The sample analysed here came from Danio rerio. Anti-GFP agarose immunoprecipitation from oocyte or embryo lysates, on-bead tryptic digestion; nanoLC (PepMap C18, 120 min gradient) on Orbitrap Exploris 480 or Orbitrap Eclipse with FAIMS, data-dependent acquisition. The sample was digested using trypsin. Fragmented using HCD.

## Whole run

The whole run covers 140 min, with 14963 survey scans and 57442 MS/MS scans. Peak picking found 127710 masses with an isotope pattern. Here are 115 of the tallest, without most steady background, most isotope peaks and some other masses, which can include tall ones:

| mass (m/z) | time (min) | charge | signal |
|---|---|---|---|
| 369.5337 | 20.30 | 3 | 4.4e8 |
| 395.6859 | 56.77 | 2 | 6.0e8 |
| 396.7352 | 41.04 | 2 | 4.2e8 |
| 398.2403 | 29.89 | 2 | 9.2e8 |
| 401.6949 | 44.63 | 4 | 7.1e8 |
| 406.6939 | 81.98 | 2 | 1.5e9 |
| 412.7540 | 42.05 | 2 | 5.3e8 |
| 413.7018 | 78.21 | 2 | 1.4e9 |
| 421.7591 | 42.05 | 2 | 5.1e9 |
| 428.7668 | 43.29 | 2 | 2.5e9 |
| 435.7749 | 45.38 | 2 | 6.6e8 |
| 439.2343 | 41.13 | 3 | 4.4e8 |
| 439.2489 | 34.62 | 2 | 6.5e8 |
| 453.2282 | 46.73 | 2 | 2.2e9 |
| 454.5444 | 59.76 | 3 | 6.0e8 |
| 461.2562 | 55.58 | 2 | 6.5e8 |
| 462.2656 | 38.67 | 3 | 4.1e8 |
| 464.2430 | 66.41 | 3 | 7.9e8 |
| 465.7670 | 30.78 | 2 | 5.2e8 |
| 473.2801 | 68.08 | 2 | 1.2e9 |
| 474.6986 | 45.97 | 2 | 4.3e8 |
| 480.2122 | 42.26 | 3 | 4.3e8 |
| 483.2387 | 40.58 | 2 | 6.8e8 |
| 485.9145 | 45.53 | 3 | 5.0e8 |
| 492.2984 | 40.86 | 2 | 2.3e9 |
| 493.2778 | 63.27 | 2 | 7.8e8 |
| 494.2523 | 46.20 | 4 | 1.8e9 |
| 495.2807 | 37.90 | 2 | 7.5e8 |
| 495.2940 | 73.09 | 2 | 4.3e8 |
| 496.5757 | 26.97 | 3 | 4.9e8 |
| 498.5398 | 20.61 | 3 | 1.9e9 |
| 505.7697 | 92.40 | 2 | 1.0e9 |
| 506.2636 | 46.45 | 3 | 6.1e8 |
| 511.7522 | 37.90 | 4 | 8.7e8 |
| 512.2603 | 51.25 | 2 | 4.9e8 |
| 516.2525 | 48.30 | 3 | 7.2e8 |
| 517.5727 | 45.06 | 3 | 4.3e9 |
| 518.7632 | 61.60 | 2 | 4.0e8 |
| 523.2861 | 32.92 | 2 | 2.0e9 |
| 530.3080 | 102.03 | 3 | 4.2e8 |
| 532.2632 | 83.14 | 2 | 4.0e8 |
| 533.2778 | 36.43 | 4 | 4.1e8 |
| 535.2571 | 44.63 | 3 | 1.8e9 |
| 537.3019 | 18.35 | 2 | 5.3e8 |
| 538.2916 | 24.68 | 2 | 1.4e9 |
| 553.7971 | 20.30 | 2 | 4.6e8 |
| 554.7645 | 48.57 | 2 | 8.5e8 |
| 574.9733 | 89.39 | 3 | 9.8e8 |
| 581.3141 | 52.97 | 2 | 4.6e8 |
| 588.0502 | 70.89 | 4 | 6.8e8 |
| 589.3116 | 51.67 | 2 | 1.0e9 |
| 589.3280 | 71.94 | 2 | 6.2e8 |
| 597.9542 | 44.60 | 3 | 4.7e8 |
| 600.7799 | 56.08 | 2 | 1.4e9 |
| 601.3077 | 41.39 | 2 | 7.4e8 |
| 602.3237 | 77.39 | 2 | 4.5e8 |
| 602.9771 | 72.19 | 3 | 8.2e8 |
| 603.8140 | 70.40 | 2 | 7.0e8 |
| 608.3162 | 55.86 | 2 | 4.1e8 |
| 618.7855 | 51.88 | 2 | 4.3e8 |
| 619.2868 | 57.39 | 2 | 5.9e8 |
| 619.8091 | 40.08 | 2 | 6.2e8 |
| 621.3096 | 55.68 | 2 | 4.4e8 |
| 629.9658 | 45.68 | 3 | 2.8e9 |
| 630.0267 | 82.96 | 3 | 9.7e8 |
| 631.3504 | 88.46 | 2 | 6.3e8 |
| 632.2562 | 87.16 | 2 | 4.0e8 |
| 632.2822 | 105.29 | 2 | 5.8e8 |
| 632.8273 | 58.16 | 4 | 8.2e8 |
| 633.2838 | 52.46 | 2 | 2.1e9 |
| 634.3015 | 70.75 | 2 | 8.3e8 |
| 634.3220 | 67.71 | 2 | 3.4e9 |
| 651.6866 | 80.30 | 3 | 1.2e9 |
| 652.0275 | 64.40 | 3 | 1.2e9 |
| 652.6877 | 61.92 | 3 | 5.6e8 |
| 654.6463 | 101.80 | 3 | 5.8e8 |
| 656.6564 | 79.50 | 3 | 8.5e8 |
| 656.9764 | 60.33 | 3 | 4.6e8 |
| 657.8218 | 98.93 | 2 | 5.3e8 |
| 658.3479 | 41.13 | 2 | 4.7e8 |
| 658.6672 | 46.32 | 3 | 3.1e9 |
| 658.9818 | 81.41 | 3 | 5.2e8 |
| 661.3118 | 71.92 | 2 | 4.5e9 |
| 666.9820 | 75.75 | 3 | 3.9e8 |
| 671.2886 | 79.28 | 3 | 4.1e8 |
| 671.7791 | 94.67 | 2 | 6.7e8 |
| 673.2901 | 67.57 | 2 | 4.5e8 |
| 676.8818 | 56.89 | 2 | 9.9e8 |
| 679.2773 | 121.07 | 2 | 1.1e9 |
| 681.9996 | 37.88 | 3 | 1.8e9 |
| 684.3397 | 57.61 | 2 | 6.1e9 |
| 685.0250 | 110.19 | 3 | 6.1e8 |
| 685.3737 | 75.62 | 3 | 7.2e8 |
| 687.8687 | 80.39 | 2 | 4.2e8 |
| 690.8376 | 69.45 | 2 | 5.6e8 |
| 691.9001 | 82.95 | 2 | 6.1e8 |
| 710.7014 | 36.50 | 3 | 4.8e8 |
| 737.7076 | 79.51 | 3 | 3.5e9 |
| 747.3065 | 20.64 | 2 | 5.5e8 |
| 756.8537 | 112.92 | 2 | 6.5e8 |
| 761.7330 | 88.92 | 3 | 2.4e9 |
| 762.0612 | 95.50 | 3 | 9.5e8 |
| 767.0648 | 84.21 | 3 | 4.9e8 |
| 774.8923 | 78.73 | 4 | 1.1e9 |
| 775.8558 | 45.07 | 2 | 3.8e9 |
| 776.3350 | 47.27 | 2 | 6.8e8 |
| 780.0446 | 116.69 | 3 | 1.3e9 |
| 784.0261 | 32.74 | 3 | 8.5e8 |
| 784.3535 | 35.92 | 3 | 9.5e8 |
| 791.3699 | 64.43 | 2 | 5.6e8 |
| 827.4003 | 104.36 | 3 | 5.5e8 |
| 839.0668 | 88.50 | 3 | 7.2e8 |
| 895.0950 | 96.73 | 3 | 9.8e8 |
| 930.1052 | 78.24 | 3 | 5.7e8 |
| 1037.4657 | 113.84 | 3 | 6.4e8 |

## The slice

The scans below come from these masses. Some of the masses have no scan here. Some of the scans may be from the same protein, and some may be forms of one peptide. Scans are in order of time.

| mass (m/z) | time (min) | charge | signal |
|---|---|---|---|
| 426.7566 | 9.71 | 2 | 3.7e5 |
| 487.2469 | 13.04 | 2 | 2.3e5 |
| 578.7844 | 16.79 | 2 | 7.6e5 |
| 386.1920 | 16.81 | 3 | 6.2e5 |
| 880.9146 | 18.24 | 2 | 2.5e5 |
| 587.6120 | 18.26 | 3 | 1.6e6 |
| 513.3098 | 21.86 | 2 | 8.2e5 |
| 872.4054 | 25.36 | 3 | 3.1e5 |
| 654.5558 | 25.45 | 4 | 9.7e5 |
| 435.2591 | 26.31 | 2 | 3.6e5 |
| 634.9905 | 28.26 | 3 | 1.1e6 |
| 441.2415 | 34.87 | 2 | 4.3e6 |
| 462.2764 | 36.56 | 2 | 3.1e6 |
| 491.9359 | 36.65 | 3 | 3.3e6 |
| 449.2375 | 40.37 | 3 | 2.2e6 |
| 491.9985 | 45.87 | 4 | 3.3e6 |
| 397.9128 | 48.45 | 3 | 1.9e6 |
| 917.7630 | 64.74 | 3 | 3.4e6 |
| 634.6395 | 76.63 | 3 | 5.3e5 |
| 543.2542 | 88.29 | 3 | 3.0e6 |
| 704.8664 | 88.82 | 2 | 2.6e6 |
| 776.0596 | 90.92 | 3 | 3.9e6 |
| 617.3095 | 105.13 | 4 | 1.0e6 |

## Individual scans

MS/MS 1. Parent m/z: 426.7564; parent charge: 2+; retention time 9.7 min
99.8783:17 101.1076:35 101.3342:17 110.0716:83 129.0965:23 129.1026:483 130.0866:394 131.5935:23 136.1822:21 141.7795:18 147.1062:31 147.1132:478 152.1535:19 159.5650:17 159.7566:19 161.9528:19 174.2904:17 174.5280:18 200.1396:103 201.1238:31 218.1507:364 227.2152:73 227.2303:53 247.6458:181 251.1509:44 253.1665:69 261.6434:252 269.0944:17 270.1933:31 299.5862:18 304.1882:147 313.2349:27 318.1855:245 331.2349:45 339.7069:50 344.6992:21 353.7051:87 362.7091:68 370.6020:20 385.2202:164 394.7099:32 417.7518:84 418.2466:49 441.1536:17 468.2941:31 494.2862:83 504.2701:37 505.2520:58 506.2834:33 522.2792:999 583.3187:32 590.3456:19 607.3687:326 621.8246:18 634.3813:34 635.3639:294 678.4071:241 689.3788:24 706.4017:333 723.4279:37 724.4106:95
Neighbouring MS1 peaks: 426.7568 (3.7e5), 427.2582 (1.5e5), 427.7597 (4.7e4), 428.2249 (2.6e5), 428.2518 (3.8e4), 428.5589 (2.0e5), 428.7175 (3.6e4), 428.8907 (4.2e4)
Identified fragments:
y1 +K 147.1132
y2 +A 218.1507
y3 +L 331.2349
y4 +H 468.2941
y5 +D 583.3187
b2 +LR 270.1933
b3 +D 385.2202
b4 +H 522.2792
b4++ 261.6434
b5 +L 635.3639
b5++ 318.1855
b6 +A 706.4017
b6++ 353.7051
y1-H2O 129.1026
y1-NH3 130.0866
y2-H2O 200.1396
y2-NH3 201.1238
b2-NH3 253.1665
b4-H2O 504.2701
b4-NH3 505.2520
b6-NH3 689.3788
b6-H2O++ 344.6992
a4 494.2862
a5 607.3687
a6 678.4071
prec-H2O++ 417.7518
prec-NH3++ 418.2466
HL internal 251.1509
imm. K 101.1076
imm. H 110.0716
Top hit: LRDHLAK
ID confidence: 99%

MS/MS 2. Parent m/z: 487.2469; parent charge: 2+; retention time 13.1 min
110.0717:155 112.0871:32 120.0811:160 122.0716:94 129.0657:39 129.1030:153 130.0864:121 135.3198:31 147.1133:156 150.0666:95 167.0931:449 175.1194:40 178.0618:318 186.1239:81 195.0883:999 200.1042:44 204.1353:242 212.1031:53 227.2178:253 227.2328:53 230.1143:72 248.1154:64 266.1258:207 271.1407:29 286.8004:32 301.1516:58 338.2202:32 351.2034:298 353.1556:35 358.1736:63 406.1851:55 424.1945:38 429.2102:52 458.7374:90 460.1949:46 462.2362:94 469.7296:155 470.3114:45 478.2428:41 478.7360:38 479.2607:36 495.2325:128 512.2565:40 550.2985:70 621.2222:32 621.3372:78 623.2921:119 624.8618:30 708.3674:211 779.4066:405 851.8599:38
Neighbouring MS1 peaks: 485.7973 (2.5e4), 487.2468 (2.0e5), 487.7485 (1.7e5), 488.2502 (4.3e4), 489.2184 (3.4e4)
Identified fragments:
y1 +K 147.1133
y2 +G 204.1353
y3 +F 351.2034
y4 +Q 479.2607
y5 +A 550.2985
y6 +A 621.3372
y7 +S 708.3674
y8 +A 779.4066
y9++ +H 458.7374
b2 +GH 195.0883
b3 +A 266.1258
b4 +S 353.1556
b5 +A 424.1945
b6 +A 495.2325
b7 +Q 623.2921
y1-H2O 129.1030
y1-NH3 130.0864
y2-H2O 186.1239
y4-NH3 462.2362
b5-H2O 406.1851
a2 167.0931
prec-H2O++ 478.2428
prec-NH3++ 478.7360
AQ internal 200.1042
ASA-H2O internal 212.1031
ASA internal 230.1143
AAQ internal 271.1407
ASAA internal 301.1516
SAAQ internal 358.1736
imm. H 110.0717
imm. F 120.0811
Top hit: GHASAAQFGK
ID confidence: 99%

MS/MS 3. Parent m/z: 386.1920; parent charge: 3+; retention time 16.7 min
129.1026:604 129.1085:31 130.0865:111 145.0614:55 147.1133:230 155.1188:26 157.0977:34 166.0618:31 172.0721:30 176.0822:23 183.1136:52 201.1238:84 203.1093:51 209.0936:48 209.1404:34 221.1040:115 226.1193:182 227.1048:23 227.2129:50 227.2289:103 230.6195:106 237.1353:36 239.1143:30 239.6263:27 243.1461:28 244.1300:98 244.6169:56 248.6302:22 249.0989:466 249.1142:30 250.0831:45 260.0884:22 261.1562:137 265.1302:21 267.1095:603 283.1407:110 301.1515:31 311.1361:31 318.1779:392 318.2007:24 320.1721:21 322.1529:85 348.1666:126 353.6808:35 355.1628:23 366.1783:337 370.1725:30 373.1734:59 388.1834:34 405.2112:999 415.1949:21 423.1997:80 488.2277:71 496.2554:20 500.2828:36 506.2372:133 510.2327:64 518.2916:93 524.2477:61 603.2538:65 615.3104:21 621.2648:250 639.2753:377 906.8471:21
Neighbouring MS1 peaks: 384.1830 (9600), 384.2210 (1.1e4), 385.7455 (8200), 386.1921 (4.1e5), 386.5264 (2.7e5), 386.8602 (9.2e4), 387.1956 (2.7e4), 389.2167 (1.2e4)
Identified fragments:
y1 +K 147.1133
y2 +N 261.1562
y3 +G 318.1779
y4 +S 405.2112
y4++ 203.1093
y5 +L 518.2916
b2 +EH 267.1095
b3 +V 366.1783
b4 +G 423.1997
b5 +T 524.2477
b6 +D 639.2753
y1-H2O 129.1026
y1-NH3 130.0865
y2-H2O 243.1461
y2-NH3 244.1300
y3-NH3 301.1515
y4-NH3 388.1834
y5-H2O 500.2828
y6-H2O 615.3104
b2-H2O 249.0989
b3-H2O 348.1666
b5-H2O 506.2372
b6-H2O 621.2648
b6-H2O++ 311.1361
a2 239.1143
a5 496.2554
SG internal 145.0614
VG internal 157.0977
GN internal 172.0721
LS-H2O internal 183.1136
LS internal 201.1238
HV-CO internal 209.1404
HV internal 237.1353
VGTD internal 373.1734
Top hit: EHVGTDLSGNK
ID confidence: 99%

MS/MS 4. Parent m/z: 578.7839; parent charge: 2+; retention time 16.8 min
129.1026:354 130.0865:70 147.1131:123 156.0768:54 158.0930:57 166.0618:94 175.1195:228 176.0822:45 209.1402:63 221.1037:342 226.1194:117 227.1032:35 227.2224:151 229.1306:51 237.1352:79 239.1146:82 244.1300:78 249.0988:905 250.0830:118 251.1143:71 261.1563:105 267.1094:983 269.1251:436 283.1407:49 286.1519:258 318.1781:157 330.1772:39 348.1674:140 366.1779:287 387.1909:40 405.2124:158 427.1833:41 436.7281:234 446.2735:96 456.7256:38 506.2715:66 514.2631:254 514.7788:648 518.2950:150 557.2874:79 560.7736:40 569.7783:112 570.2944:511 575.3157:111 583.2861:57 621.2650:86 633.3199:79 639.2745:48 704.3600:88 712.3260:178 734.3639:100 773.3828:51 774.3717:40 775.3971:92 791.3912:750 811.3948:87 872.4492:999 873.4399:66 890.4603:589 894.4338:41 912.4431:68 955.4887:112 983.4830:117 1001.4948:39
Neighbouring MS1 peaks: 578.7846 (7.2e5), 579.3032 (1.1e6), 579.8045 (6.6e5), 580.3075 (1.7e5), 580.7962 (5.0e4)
The same neutral mass as scan 3, at another charge and at about the same time. Recurring here: scan 3's b2, b3, b6, y1, y2, y3, y4 and y5.
Identified fragments:
y1 +K 147.1131
y2 +N 261.1563
y3 +G 318.1781
y4 +S 405.2124
y5 +L 518.2950
y6 +D 633.3199
y7 +T 734.3639
y8 +G 791.3912
y9 +V 890.4603
y10++ +H 514.2631
b2 +EH 267.1094
b3 +V 366.1779
b6 +GTD 639.2745
y1-H2O 129.1026
y1-NH3 130.0865
y2-NH3 244.1300
y8-H2O 773.3828
y8-NH3 774.3717
y9-H2O 872.4492
y9-NH3 873.4399
y9-H2O++ 436.7281
b2-H2O 249.0988
b3-H2O 348.1674
b6-H2O 621.2650
a2 239.1146
prec-H2O++ 569.7783
HV-CO internal 209.1402
HV internal 237.1352
GTDL internal 387.1909
Top hit: EHVGTDLSGNK
ID confidence: 99%
Apparently also in the isolation window: ERPAEEVTAR, 2+, precursor 579.30. Ions: y1 175.1195, b2 286.1519, y4 446.2735, y5 575.3157, b5 583.2861, y6 704.3600, b6 712.3260, y7 775.3971, b7 811.3948, b8 912.4431, b9 983.4830

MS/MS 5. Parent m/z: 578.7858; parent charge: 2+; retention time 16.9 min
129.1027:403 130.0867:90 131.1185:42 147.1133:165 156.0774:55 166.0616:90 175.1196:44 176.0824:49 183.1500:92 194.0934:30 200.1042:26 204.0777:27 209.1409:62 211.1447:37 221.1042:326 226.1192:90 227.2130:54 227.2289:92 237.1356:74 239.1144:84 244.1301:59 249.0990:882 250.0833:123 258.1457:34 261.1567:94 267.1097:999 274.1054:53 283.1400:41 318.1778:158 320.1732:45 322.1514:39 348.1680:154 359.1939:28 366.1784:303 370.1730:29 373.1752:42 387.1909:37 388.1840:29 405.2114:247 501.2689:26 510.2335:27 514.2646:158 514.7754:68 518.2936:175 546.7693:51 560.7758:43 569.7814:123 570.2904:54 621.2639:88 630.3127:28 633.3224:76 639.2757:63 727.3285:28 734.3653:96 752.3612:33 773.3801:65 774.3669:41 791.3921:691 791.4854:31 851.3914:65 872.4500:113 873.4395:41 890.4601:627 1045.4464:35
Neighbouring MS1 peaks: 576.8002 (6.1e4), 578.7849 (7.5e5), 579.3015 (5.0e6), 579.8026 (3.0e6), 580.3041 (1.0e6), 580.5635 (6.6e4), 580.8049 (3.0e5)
Same neutral mass as scan 3, in a different charge state and at about the same time. Shared peaks include that scan's b2, b3, b6, y1, y2, y3, y4 and y5.
Identified fragments:
y1 +K 147.1133
y2 +N 261.1567
y3 +G 318.1778
y4 +S 405.2114
y5 +L 518.2936
y6 +D 633.3224
y7 +T 734.3653
y8 +G 791.3921
y9 +V 890.4601
y10++ +H 514.2646
b2 +EH 267.1097
b3 +V 366.1784
b6 +GTD 639.2757
b7 +L 752.3612
y1-H2O 129.1027
y1-NH3 130.0867
y2-NH3 244.1301
y4-NH3 388.1840
y5-NH3 501.2689
y8-H2O 773.3801
y8-NH3 774.3669
y8-H2O++ 387.1909
y9-H2O 872.4500
y9-NH3 873.4395
b2-H2O 249.0990
b3-H2O 348.1680
b6-H2O 621.2639
a2 239.1144
prec-H2O++ 569.7814
HV-CO internal 209.1409
HV internal 237.1356
VGT internal 258.1457
GTD internal 274.1054
VGTD internal 373.1752
Top hit: EHVGTDLSGNK
ID confidence: 99%

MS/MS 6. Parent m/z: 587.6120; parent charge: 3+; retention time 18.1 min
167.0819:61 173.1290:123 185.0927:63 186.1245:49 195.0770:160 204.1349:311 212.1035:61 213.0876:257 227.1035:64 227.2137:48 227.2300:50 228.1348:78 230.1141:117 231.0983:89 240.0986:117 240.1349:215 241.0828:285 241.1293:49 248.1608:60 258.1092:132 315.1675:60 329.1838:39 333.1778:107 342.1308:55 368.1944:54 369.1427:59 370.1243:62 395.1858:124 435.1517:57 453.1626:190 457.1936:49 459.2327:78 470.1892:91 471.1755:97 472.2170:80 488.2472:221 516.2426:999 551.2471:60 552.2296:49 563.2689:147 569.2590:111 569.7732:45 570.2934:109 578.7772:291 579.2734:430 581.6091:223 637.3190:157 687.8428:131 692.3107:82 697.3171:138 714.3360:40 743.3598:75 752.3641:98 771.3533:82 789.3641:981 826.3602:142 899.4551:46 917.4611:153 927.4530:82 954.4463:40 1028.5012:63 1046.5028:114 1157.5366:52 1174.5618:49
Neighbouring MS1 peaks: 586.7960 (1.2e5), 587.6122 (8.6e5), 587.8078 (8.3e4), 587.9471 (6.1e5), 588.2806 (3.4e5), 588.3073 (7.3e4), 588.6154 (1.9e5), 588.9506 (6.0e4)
Identified fragments:
y2 +GK 204.1349
y3 +E 333.1778
y5 +TE 563.2689
y6 +E 692.3107
y7 +P 789.3641
y7++ 395.1858
y8 +K 917.4611
y8++ 459.2327
y9 +E 1046.5028
y10 +Q 1174.5618
y11++ +V 637.3190
y12++ +T 687.8428
y13++ +E 752.3641
b2 +QE 258.1092
y2-H2O 186.1245
y3-H2O 315.1675
y7-H2O 771.3533
y8-H2O 899.4551
y9-H2O 1028.5012
y10-NH3 1157.5366
y10-H2O++ 578.7772
y10-NH3++ 579.2734
y13-H2O++ 743.3598
b2-H2O 240.0986
b2-NH3 241.0828
b3-H2O 369.1427
b3-NH3 370.1243
b4-H2O 470.1892
b4-NH3 471.1755
b5-H2O 569.2590
b6-H2O 697.3171
b7-H2O 826.3602
b8-H2O 954.4463
a2 230.1141
prec-H2O+++ 581.6091
ET-H2O internal 213.0876
PE internal 227.1035
VQ internal 228.1348
ET internal 231.0983
TVQ internal 329.1838
PETE internal 457.1936
Top hit: QEETVQEKPETEEGK
ID confidence: 99%

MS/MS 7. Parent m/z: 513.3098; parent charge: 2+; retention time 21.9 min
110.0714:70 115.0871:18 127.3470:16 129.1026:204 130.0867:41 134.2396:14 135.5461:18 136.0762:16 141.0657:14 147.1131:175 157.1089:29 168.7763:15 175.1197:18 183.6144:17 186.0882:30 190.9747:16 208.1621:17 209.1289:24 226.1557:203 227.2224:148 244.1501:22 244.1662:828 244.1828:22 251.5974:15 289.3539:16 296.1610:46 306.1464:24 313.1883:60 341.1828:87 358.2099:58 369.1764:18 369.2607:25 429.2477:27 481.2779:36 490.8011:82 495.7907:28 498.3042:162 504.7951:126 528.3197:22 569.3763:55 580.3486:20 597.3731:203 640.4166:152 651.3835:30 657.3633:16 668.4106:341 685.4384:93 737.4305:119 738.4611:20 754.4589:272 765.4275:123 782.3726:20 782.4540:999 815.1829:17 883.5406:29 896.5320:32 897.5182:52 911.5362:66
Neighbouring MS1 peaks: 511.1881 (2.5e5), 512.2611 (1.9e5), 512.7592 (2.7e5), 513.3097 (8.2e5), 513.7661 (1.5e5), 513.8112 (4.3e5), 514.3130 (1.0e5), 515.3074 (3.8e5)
Identified fragments:
y1 +K 147.1131
y2 +P 244.1662
y3 +N 358.2099
y4 +A 429.2477
y5 +V 528.3197
y6 +E 657.3633
b3 +RLV 369.2607
b4 +E 498.3042
b5 +V 597.3731
b6 +A 668.4106
b7 +N 782.4540
y1-H2O 129.1026
y1-NH3 130.0867
y2-H2O 226.1557
y3-NH3 341.1828
b4-NH3 481.2779
b5-NH3 580.3486
b6-NH3 651.3835
b7-NH3 765.4275
a5 569.3763
a6 640.4166
a7 754.4589
prec-NH3++ 504.7951
AN internal 186.0882
Top hit: RLVEVANPK
ID confidence: 99%

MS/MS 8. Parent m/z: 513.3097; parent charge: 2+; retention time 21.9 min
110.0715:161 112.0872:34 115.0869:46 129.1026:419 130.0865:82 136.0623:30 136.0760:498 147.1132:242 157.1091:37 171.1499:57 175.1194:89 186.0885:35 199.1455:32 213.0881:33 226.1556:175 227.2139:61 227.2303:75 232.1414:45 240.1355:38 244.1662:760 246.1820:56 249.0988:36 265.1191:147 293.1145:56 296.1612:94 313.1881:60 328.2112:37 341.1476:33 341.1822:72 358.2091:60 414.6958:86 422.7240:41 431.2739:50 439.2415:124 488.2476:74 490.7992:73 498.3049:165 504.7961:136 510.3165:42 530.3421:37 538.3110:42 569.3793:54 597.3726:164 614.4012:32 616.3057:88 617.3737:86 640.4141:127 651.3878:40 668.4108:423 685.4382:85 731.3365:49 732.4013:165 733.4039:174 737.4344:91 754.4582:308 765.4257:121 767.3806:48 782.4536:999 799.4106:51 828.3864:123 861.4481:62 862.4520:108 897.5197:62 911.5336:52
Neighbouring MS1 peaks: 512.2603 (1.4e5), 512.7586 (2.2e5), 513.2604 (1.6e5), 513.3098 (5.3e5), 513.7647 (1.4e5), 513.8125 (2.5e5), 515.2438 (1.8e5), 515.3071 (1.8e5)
The same precursor as scan 7 and at about the same time. Recurring here: that scan's b4, b5, b6, b7, y1, y2 and y3.
Identified fragments:
y1 +K 147.1132
y2 +P 244.1662
y3 +N 358.2091
b4 498.3049
b5 +V 597.3726
b6 +A 668.4108
b7 +N 782.4536
y1-H2O 129.1026
y1-NH3 130.0865
y2-H2O 226.1556
y3-NH3 341.1822
b6-NH3 651.3878
b7-NH3 765.4257
a5 569.3793
a6 640.4141
a7 754.4582
prec-NH3++ 504.7961
AN internal 186.0885
imm. R-NH3 112.0872
Top hit: RLVEVANPK
ID confidence: 99%

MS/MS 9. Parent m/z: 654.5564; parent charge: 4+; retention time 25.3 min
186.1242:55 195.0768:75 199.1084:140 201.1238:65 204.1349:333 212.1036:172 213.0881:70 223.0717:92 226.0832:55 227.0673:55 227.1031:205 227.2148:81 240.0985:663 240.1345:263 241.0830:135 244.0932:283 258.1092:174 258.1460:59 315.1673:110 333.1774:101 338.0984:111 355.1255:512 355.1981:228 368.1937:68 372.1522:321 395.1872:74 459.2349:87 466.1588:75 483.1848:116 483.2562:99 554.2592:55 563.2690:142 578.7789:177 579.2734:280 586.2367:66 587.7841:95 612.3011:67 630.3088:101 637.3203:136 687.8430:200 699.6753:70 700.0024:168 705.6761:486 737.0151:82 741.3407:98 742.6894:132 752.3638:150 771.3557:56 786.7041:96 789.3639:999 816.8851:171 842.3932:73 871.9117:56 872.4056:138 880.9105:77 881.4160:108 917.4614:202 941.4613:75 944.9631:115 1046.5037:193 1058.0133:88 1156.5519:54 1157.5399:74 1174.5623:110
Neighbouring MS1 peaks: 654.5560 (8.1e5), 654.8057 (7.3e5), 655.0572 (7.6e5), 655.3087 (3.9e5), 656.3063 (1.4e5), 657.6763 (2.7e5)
Compared with scan 6, the neutral mass is about 854.38 Da heavier. Shared peaks include scan 6's y7++, y8, y8++, y9, y10, y11++, y12++ and y13++.
Identified fragments:
y2 +GK 204.1349
y3 +E 333.1774
y5 +TE 563.2690
y7 +PE 789.3639
y7++ 395.1872
y8 +K 917.4614
y8++ 459.2349
y9 +E 1046.5037
y10 +Q 1174.5623
y10++ 587.7841
y11++ +V 637.3203
y12++ +T 687.8430
y13++ +E 752.3638
y14++ +E 816.8851
y15++ +Q 880.9105
y16++ +K 944.9631
y16+++ 630.3088
y18++ +PE 1058.0133
y18+++ 705.6761
y20+++ +DQ 786.7041
b2 +EQ 258.1092
y2-H2O 186.1242
y3-H2O 315.1673
y7-H2O 771.3557
y10-H2O 1156.5519
y10-NH3 1157.5399
y10-H2O++ 578.7789
y10-NH3++ 579.2734
y15-H2O++ 871.9117
y15-NH3++ 872.4056
b2-H2O 240.0985
b2-NH3 241.0830
b3-H2O 355.1255
b4-H2O 483.1848
PE-CO internal 199.1084
TV internal 201.1238
PE internal 227.1031
EK-H2O internal 240.1345
QD internal 244.0932
EK internal 258.1460
PEK internal 355.1981
QDQ internal 372.1522
QPEK internal 483.2562
PETEE internal 586.2367
PEKQE internal 612.3011
PEKQEE internal 741.3407
y15++ isotope 881.4160
Top hit: EQDQPEKQEETVQEKPETEEGK
ID confidence: 99%

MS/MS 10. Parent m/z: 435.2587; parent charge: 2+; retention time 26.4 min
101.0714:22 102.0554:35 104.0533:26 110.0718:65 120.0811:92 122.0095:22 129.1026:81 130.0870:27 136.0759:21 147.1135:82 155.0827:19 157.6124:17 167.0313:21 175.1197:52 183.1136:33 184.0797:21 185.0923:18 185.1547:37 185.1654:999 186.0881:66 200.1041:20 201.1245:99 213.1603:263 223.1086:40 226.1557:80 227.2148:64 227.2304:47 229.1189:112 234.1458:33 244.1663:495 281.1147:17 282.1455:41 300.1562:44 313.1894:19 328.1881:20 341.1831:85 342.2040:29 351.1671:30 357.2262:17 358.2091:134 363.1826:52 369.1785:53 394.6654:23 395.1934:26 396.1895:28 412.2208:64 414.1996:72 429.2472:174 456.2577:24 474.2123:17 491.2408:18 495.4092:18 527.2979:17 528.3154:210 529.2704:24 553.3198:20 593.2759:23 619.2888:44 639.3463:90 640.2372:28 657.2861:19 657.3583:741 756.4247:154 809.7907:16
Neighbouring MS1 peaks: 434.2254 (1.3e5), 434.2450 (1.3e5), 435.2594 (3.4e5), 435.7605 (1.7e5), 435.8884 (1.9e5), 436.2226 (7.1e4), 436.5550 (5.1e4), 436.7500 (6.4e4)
Compared with scan 8, this peptide measures about 156.10 Da lighter. Shared peaks include scan 8's y1, y2 and y3. Shifted by that mass: that scan's b4 to 342.2040 (b3 here).
Identified fragments:
y1 +K 147.1135
y2 +P 244.1663
y3 +N 358.2091
y4 +A 429.2472
y5 +V 528.3154
y6 +E 657.3583
y7 +V 756.4247
b2 +LV 213.1603
b3 +E 342.2040
y1-H2O 129.1026
y1-NH3 130.0870
y2-H2O 226.1557
y3-NH3 341.1831
y4-NH3 412.2208
y6-H2O 639.3463
a2 185.1654
AN internal 186.0881
VE-CO internal 201.1245
VE internal 229.1189
EVA-H2O internal 282.1455
EVA internal 300.1562
VEV internal 328.1881
EVAN internal 414.1996
imm. E 102.0554
Top hit: LVEVANPK
ID confidence: 99%

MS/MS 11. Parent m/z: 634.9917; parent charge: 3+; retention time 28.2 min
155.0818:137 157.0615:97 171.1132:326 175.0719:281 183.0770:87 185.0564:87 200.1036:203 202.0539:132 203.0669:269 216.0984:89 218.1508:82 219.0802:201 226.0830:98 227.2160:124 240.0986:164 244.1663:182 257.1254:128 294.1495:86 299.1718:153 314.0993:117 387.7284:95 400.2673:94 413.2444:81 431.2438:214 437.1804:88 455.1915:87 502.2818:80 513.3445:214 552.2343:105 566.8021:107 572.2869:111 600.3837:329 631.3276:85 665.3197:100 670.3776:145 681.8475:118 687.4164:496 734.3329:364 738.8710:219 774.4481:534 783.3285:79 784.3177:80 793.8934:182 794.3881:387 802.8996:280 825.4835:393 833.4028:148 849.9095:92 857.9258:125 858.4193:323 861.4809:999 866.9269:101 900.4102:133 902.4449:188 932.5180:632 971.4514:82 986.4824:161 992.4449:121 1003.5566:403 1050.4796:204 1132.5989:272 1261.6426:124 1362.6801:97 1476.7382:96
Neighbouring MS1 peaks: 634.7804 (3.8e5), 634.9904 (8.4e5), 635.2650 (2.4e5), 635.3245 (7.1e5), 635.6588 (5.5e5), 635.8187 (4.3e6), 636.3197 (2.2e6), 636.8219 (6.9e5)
Identified fragments:
y2 +PK 244.1663
y3 +R 400.2673
y5 +SL 600.3837
y6 +S 687.4164
y7 +S 774.4481
y7++ 387.7284
y8 +S 861.4809
y8++ 431.2438
y9 +A 932.5180
y10 +A 1003.5566
y10++ 502.2818
y11 +E 1132.5989
y11++ 566.8021
y12 +E 1261.6426
y12++ 631.3276
y13 +T 1362.6801
y13++ 681.8475
y14 +N 1476.7382
y14++ 738.8710
y15++ +Q 802.8996
y16++ +Q 866.9269
y17++ +A 902.4449
b2 +VA 171.1132
b3 +Q 299.1718
b8 900.4102
b9 +A 971.4514
y15-H2O++ 793.8934
y15-NH3++ 794.3881
y16-H2O++ 857.9258
y16-NH3++ 858.4193
SS-H2O internal 157.0615
SS internal 175.0719
AQ internal 200.1036
NT internal 216.0984
QQ internal 257.1254
Top hit: VAQQNTEEAASSSSLRPK
ID confidence: 99%

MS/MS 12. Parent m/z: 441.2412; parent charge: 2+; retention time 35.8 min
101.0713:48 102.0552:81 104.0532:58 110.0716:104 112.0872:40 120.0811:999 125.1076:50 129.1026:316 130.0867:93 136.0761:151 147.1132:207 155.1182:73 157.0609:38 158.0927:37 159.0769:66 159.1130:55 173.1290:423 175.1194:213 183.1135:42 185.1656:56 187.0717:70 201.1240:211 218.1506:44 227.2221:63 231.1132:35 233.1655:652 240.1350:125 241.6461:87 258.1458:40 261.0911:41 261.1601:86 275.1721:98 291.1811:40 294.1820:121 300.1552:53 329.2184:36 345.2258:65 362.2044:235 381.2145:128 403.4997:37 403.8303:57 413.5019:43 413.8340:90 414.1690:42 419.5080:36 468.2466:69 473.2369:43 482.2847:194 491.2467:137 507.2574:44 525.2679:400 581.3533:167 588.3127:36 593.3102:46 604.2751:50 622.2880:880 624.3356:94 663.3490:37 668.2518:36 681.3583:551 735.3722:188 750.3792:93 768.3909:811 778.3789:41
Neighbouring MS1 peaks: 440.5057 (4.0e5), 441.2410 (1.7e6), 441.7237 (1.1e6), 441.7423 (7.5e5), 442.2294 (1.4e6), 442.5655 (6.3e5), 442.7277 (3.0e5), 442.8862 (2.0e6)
Identified fragments:
y1 +K 147.1132
y2 +F 294.1820
y3 +S 381.2145
y4 +S 468.2466
y5 +G 525.2679
y6 +V 624.3356
y7 +G 681.3583
y8 +S 768.3909
b2 +LS 201.1240
b3 +G 258.1458
b8 735.3722
y1-H2O 129.1026
y1-NH3 130.0867
y5-H2O 507.2574
y7-H2O 663.3490
y8-H2O 750.3792
b2-H2O 183.1135
b3-H2O 240.1350
a2 173.1290
imm. F 120.0811
Top hit: LSGVGSSFK
ID confidence: 99%
Apparently also in the isolation window: FIMESGAK, 2+, precursor 441.72. Ions: y2 218.1506, b2 261.1601, y3 275.1721, y4 362.2044, y5 491.2467, y6 622.2880

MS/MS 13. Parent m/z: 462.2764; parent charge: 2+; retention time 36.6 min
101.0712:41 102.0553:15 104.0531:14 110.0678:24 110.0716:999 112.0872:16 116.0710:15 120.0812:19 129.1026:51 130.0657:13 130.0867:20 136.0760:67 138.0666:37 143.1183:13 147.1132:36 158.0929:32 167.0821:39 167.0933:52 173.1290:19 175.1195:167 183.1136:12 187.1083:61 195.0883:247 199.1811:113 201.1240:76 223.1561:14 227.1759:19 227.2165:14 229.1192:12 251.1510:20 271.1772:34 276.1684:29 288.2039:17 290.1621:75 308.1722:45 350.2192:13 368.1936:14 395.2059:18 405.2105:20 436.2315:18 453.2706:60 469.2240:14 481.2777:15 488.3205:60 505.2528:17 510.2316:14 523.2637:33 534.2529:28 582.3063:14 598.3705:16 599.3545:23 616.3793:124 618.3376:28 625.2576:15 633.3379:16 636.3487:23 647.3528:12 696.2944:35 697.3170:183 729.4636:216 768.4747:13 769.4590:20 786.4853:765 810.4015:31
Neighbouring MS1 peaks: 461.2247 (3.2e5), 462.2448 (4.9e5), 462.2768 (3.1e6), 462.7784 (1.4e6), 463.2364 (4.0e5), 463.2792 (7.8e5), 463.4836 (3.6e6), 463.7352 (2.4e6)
Identified fragments:
y1 +R 175.1195
y2 +L 288.2039
y4 +SL 488.3205
b4 436.2315
b5 +S 523.2637
b6 +L 636.3487
y1-NH3 158.0929
b5-H2O 505.2528
b6-H2O 618.3376
a3 271.1772
prec-H2O++ 453.2706
imm. H 110.0716
imm. R-NH3 112.0872
Top hit: IANHSLLR
ID confidence: 55%

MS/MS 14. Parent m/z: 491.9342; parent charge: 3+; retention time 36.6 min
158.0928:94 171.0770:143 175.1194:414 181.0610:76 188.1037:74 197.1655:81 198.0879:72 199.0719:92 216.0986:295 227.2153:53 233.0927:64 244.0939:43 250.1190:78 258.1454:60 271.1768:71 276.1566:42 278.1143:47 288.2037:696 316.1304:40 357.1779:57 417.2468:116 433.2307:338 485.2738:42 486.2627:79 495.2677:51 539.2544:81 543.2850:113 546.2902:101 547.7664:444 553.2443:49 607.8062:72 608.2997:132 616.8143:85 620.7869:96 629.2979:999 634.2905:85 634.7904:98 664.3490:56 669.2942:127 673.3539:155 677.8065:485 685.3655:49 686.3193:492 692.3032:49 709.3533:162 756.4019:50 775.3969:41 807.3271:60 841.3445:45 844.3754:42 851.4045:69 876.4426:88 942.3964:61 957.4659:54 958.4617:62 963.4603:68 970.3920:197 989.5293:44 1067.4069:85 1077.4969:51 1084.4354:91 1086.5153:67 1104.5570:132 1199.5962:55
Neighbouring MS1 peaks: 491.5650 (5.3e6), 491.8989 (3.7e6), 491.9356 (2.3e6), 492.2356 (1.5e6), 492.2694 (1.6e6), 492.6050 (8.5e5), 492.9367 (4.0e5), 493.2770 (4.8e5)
Identified fragments:
y2 +EK 276.1566
y6 775.3969
y7 +T 876.4426
y8 +L 989.5293
y8++ 495.2677
y9 +D 1104.5570
y10++ +Q 616.8143
y11++ +L 673.3539
b4 485.2738
b9++ 543.2850
b11++ +LE 664.3490
y2-H2O 258.1454
y10-H2O++ 607.8062
y10-NH3++ 608.2997
prec-NH3+++ 486.2627
Top hit: KLQDLTDRDLEK
ID confidence: 90%

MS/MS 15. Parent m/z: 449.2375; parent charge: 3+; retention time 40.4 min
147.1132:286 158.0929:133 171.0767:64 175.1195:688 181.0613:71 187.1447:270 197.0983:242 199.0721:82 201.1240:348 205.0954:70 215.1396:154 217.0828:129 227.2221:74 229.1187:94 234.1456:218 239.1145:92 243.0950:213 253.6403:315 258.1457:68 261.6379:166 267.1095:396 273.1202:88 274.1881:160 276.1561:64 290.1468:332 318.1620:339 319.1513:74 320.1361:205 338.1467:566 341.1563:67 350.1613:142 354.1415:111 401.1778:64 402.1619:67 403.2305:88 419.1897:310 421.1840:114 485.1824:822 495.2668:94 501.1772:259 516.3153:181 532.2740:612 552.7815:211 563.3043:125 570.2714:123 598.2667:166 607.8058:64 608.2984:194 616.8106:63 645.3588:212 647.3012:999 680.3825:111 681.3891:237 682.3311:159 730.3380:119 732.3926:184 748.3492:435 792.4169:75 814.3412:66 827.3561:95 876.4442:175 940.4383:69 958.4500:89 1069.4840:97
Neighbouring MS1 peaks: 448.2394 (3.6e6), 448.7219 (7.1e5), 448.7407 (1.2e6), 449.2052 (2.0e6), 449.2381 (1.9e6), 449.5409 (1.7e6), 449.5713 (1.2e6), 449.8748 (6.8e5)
Relative to scan 14, the neutral mass is about 128.09 Da lighter. Shared peaks include scan 14's y2, y7, y8++ and y10++.
Identified fragments:
y1 +K 147.1132
y2 +E 276.1561
y7 876.4442
y8++ +L 495.2668
y9++ +D 552.7815
y10++ +Q 616.8106
y2-H2O 258.1457
y10-H2O++ 607.8058
y10-NH3++ 608.2984
b8-NH3 940.4383
Top hit: LQDLTDRDLEK
ID confidence: 90%
Apparently also in the isolation window: HEAM(ox)ITDLEDR, 3+, precursor 449.21. Ions: y1 175.1195, b2 267.1095, y2 290.1468, b3 338.1467, y3 419.1897, b4 485.1824, y4 532.2740, b5 598.2667, y5 647.3012, y6 748.3492, b7 814.3412

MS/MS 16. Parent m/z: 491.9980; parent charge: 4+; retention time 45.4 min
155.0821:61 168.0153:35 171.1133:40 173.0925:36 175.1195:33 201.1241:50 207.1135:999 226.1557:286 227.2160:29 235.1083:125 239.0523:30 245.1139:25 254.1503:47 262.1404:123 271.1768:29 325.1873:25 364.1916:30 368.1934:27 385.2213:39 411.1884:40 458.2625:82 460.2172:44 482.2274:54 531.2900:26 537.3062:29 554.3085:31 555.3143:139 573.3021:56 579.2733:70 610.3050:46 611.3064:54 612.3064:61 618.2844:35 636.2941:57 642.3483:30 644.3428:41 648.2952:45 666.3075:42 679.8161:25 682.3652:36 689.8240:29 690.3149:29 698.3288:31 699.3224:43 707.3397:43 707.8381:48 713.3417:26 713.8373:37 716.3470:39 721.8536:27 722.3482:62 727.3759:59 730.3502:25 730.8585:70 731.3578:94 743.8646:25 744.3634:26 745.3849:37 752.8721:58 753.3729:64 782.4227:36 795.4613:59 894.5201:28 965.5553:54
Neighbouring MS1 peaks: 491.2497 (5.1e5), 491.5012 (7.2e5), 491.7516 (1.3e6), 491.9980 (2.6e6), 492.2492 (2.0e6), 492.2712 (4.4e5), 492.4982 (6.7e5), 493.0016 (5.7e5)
Identified fragments: none
Top hit: not identified

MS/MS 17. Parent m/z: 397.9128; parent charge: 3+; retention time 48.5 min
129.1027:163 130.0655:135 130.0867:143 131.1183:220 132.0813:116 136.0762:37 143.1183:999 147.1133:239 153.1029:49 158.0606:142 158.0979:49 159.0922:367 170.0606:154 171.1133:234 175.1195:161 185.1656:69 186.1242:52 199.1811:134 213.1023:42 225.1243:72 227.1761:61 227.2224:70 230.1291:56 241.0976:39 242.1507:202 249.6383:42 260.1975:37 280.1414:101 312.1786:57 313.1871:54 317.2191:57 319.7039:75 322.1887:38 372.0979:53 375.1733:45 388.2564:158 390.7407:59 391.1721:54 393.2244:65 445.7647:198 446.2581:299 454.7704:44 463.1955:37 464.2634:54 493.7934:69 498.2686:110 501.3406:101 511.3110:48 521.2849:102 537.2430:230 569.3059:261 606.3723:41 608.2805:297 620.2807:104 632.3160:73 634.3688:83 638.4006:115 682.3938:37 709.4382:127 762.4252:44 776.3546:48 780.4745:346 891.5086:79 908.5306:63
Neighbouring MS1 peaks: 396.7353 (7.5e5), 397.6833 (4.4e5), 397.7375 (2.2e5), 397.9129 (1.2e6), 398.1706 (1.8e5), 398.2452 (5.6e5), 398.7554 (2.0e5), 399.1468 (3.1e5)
Identified fragments:
y1 +K 147.1133
y2 +L 260.1975
y3 +G 317.2191
y4 +A 388.2564
y5 +I 501.3406
y6 +H 638.4006
y6++ 319.7039
y7 +A 709.4382
y8 +A 780.4745
y8++ 390.7407
y9 +Q 908.5306
y9++ 454.7704
y10++ +L 511.3110
b2 +AV 171.1133
y1-H2O 129.1027
y1-NH3 130.0867
y9-NH3 891.5086
y9-NH3++ 446.2581
b2-H2O 153.1029
a2 143.1183
LQ internal 242.1507
AAH internal 280.1414
LQA internal 313.1871
AHI internal 322.1887
AAHI internal 393.2244
Top hit: AVLQAAHIAGLK
ID confidence: 99%

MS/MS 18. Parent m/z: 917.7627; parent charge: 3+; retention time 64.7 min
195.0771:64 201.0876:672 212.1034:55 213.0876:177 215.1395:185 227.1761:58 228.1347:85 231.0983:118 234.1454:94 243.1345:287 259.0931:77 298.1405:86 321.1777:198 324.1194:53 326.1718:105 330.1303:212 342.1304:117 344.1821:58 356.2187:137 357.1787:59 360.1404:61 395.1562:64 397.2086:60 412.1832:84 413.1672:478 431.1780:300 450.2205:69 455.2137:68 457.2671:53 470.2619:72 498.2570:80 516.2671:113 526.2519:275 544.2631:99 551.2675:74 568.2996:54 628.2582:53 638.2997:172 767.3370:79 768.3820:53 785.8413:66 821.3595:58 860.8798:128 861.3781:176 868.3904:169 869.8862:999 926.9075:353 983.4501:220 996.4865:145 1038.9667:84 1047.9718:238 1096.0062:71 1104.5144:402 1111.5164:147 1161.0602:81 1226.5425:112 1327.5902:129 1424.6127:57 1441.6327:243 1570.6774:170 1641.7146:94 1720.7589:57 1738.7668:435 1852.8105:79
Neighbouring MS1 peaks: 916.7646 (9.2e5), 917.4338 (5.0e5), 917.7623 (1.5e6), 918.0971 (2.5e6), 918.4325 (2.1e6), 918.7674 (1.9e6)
Identified fragments:
y2 +SK 234.1454
y3 +S 321.1777
y4 +E 450.2205
y5 +T 551.2675
y6 +S 638.2997
y7 +E 767.3370
y8 +T 868.3904
y9 +K 996.4865
y10 +D 1111.5164
y11 +D 1226.5425
y12 +T 1327.5902
y13 +N 1441.6327
y14 +E 1570.6774
y14++ 785.8413
y15 +A 1641.7146
y15++ 821.3595
y16 +P 1738.7668
y16++ 869.8862
y17 +N 1852.8105
y17++ 926.9075
y18++ +L 983.4501
y19++ +E 1047.9718
y20++ +L 1104.5144
y21++ +I 1161.0602
b2 +AE 201.0876
b3 +E 330.1303
b4 +T 431.1780
b5 +I 544.2631
y13-NH3 1424.6127
y16-H2O 1720.7589
y16-H2O++ 860.8798
y16-NH3++ 861.3781
y19-H2O++ 1038.9667
y20-NH3++ 1096.0062
b4-H2O 413.1672
b5-H2O 526.2519
b7-H2O 768.3820
a5 516.2671
NP internal 212.1034
ET-H2O internal 213.0876
TI internal 215.1395
IL internal 227.1761
LN internal 228.1347
ET internal 231.0983
LE internal 243.1345
EE internal 259.0931
PAE internal 298.1405
ETI-H2O internal 326.1718
EET-H2O internal 342.1304
ETI internal 344.1821
ILE internal 356.2187
ELN internal 357.1787
EET internal 360.1404
NPAE internal 412.1832
ETIL internal 457.2671
LELN internal 470.2619
PAENTD internal 628.2582
Top hit: AEETILELNPAENTDDKTESTESSK
ID confidence: 99%

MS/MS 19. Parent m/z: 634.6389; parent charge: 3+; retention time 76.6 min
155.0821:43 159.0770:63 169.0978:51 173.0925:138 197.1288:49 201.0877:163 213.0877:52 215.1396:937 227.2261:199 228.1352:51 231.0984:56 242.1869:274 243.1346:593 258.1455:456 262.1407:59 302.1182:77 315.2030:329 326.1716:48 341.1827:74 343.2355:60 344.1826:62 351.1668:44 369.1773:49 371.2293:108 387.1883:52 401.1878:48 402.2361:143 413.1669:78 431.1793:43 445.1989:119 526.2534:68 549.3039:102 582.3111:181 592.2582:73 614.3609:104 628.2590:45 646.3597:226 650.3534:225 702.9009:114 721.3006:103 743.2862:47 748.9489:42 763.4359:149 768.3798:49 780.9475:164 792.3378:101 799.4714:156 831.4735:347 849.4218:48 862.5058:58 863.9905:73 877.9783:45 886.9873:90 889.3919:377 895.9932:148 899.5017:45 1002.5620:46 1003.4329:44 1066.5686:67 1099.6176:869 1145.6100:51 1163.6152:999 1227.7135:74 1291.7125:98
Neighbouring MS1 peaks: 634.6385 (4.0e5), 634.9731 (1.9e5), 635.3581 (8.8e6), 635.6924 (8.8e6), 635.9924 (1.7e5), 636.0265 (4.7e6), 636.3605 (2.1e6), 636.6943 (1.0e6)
Against scan 18, the neutral mass is about 849.37 Da lighter. Recurring here: scan 18's b2 and b4. Moved by the same mass: that scan's y10 to 262.1407 (y2 here), y13 to 592.2582 (y5 here), y14 to 721.3006 (y6 here), y15 to 792.3378 (y7 here), y16 to 889.3919 (y8 here).
Identified fragments:
y2 +DK 262.1407
y5 +NTD 592.2582
y6 +E 721.3006
y7 +A 792.3378
y8 +P 889.3919
y8++ 445.1989
y9 +N 1003.4329
b2 +AE 201.0877
b4 +ET 431.1793
y4-NH3++ 231.0984
b4-H2O 413.1669
b5-H2O 526.2534
b7-H2O 768.3798
a2 173.0925
PAENTD internal 628.2590
Top hit: AEETILELNPAENTDDK
ID confidence: 99%
Apparently also in the isolation window: IETGVLKPGM(ox)VLTFSPAK, 3+, precursor 635.36. Ions: b2 243.1346, y3 315.2030, b3 344.1826, y4 402.2361, y5 549.3039, y6 650.3534, y7 763.4359, y8 862.5058, y10 1066.5686, y11 1163.6152, y12 1291.7125

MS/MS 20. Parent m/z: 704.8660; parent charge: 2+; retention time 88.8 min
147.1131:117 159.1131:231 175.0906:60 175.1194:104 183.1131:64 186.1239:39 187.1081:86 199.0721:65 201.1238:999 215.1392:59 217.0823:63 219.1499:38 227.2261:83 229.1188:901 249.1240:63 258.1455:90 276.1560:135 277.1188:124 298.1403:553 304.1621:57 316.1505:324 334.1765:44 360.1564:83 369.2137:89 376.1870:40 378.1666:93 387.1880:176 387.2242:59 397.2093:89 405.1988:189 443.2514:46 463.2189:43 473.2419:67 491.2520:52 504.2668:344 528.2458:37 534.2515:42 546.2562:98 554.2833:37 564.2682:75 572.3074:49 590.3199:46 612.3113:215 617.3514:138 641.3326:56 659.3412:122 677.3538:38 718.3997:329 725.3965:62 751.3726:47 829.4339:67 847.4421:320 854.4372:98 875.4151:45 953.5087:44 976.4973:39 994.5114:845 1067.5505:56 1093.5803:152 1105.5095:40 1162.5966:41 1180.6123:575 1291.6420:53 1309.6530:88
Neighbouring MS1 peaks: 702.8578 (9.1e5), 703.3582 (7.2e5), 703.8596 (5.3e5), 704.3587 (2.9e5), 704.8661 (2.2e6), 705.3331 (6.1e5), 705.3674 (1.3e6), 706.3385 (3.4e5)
Identified fragments:
y1 +K 147.1131
y2 +E 276.1560
y3 +E 405.1988
y4 +V 504.2668
y5 +I 617.3514
y6 +T 718.3997
y7 +E 847.4421
y8 +F 994.5114
y9 +V 1093.5803
y10 +S 1180.6123
y11 +E 1309.6530
b2 +VE 229.1188
b3 +S 316.1505
y2-H2O 258.1455
y3-H2O 387.1880
y7-H2O 829.4339
y8-H2O 976.4973
y10-H2O 1162.5966
y11-H2O 1291.6420
b3-H2O 298.1403
b4-H2O 397.2093
a2 201.1238
SV-CO internal 159.1131
SV internal 187.1081
ES-H2O internal 199.0721
TI internal 215.1392
ES internal 217.0823
FE-CO internal 249.1240
FE internal 277.1188
SVF internal 334.1765
FET-H2O internal 360.1564
VFE internal 376.1870
FET internal 378.1666
ETIV internal 443.2514
ESVF internal 463.2189
FETI internal 491.2520
Top hit: VESVFETIVEEK
ID confidence: 99%

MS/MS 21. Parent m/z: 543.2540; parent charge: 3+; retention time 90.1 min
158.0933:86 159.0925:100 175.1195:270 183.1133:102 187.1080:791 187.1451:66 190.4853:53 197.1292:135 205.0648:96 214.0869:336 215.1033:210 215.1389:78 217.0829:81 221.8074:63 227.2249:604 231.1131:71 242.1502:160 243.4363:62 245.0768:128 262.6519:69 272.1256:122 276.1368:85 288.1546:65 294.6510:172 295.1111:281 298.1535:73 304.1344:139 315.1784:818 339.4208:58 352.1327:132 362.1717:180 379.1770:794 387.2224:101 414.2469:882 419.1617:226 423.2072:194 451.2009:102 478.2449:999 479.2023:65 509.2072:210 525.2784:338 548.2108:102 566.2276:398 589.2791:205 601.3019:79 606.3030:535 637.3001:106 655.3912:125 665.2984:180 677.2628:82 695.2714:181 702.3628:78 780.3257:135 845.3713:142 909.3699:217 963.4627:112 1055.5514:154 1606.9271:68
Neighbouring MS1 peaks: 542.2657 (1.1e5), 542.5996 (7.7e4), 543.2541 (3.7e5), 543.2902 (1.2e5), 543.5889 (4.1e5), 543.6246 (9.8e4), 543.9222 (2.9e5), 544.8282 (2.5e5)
Identified fragments: none
Top hit: unknown

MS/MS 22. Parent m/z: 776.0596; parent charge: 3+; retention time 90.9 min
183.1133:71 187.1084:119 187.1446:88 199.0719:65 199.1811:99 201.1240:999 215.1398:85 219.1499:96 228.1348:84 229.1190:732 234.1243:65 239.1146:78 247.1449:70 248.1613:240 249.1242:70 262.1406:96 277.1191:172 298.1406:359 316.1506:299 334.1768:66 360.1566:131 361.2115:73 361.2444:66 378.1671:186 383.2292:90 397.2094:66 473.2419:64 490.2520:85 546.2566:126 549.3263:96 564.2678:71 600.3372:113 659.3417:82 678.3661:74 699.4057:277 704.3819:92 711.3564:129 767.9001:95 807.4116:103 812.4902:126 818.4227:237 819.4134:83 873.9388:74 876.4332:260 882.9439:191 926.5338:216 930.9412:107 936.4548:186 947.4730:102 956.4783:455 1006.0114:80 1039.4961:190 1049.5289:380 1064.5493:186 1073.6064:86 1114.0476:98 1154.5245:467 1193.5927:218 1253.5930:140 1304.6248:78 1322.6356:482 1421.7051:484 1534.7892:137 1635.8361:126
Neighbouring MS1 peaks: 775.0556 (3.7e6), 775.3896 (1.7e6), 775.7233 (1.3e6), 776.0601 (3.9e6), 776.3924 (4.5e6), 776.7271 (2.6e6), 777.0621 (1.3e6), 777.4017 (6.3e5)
Relative to scan 20, the neutral mass is about 917.44 Da heavier. Recurring here: that scan's b2 and b3. Shifted by that mass: scan 20's y1 to 1064.5493 (y9 here), y2 to 1193.5927 (y10 here), y3 to 1322.6356 (y11 here), y4 to 1421.7051 (y12 here), y5 to 1534.7892 (y13 here).
Identified fragments:
y2 +TK 248.1613
y3 +L 361.2444
y5 +ST 549.3263
y6 +E 678.3661
y7 +E 807.4116
y8 +E 936.4548
y9 +K 1064.5493
y10 +E 1193.5927
y11 +E 1322.6356
y12 +V 1421.7051
y12++ 711.3564
y13 +I 1534.7892
y13++ 767.9001
y14 +T 1635.8361
y14++ 818.4227
y15++ +E 882.9439
y16++ +F 956.4783
y17++ +V 1006.0114
y18++ +S 1049.5289
y19++ +E 1114.0476
b2 +VE 229.1190
b3 +S 316.1506
y11-H2O 1304.6248
y15-H2O++ 873.9388
y16-H2O++ 947.4730
b3-H2O 298.1406
b4-H2O 397.2094
a2 201.1240
SV internal 187.1084
TI-CO internal 187.1446
TI internal 215.1398
VF-CO internal 219.1499
VF internal 247.1449
FE-CO internal 249.1242
FE internal 277.1191
SVF internal 334.1768
FET-H2O internal 360.1566
FET internal 378.1671
Top hit: VESVFETIVEEKEEESTLTK
ID confidence: 99%

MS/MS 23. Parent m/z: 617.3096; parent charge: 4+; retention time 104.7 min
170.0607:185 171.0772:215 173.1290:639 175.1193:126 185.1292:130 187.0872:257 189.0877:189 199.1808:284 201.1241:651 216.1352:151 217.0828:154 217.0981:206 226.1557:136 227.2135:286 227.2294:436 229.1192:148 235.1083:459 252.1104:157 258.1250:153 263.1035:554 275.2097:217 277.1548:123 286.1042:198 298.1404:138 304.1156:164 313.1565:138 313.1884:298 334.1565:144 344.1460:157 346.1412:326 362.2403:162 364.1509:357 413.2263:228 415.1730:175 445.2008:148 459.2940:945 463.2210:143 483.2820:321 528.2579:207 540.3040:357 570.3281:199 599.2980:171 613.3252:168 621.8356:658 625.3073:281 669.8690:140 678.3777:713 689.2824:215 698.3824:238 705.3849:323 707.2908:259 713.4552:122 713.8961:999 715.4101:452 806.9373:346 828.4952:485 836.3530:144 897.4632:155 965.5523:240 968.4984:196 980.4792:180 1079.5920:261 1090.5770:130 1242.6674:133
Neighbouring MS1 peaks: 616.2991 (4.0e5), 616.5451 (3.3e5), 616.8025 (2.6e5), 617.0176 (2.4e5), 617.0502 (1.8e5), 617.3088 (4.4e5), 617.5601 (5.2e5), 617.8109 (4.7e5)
Identified fragments: none
Top hit: unidentified

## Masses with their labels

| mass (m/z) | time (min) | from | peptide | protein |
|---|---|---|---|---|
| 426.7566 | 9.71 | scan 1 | LRDHLAK | hyou1 |
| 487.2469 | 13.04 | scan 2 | GHASAAQFGK | ndufaf2 |
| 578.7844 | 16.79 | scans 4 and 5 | EHVGTDLSGNK | ndufaf2 |
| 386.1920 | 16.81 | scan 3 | EHVGTDLSGNK | ndufaf2 |
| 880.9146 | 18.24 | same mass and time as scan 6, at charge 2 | QEETVQEKPETEEGK | hyou1 |
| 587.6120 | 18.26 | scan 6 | QEETVQEKPETEEGK | hyou1 |
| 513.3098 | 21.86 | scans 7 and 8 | RLVEVANPK | ndufaf2 |
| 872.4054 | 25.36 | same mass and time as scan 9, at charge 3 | EQDQPEKQEETVQEKPETEEGK | hyou1 |
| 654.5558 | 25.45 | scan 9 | EQDQPEKQEETVQEKPETEEGK | hyou1 |
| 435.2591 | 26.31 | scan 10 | LVEVANPK | ndufaf2 |
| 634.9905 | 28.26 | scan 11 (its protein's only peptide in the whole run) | VAQQNTEEAASSSSLRPK | vimp (rests on one peptide) |
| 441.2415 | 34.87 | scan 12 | LSGVGSSFK | hyou1 |
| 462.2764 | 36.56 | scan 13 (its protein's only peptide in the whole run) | IANHSLLR (uncertain) | pcdh19, if the peptide is right (rests on one peptide) |
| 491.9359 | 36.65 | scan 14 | KLQDLTDRDLEK | hyou1 |
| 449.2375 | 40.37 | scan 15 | LQDLTDRDLEK | hyou1 |
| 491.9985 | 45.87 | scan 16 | unknown | - |
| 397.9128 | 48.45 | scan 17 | AVLQAAHIAGLK | hyou1 |
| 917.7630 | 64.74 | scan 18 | AEETILELNPAENTDDKTESTESSK | hyou1 |
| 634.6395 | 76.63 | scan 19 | AEETILELNPAENTDDK | hyou1 |
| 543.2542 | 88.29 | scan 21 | unknown | - |
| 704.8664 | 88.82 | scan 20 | VESVFETIVEEK | hyou1 |
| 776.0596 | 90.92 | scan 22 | VESVFETIVEEKEEESTLTK | hyou1 |
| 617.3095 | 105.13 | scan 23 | unknown | - |

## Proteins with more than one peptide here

- Scans 1, 6, 9, 12, 14, 15, 17, 18, 19, 20 and 22: 11 peptides of Hypoxia up-regulated protein 1 (hyou1, Q7ZUW2). These scans cover residues 179-190, 271-277, 511-519, 546-565, 602-623, 703-714 and 947-971 of its 980 residues.
- Scans 2, 3, 4, 5, 7, 8 and 10: 4 peptides of NADH dehydrogenase [ubiquinone] 1 alpha subcomplex assembly factor 2 (ndufaf2, A9C3R5). These scans cover residues 17-27, 46-54 and 128-137 of its 163 residues.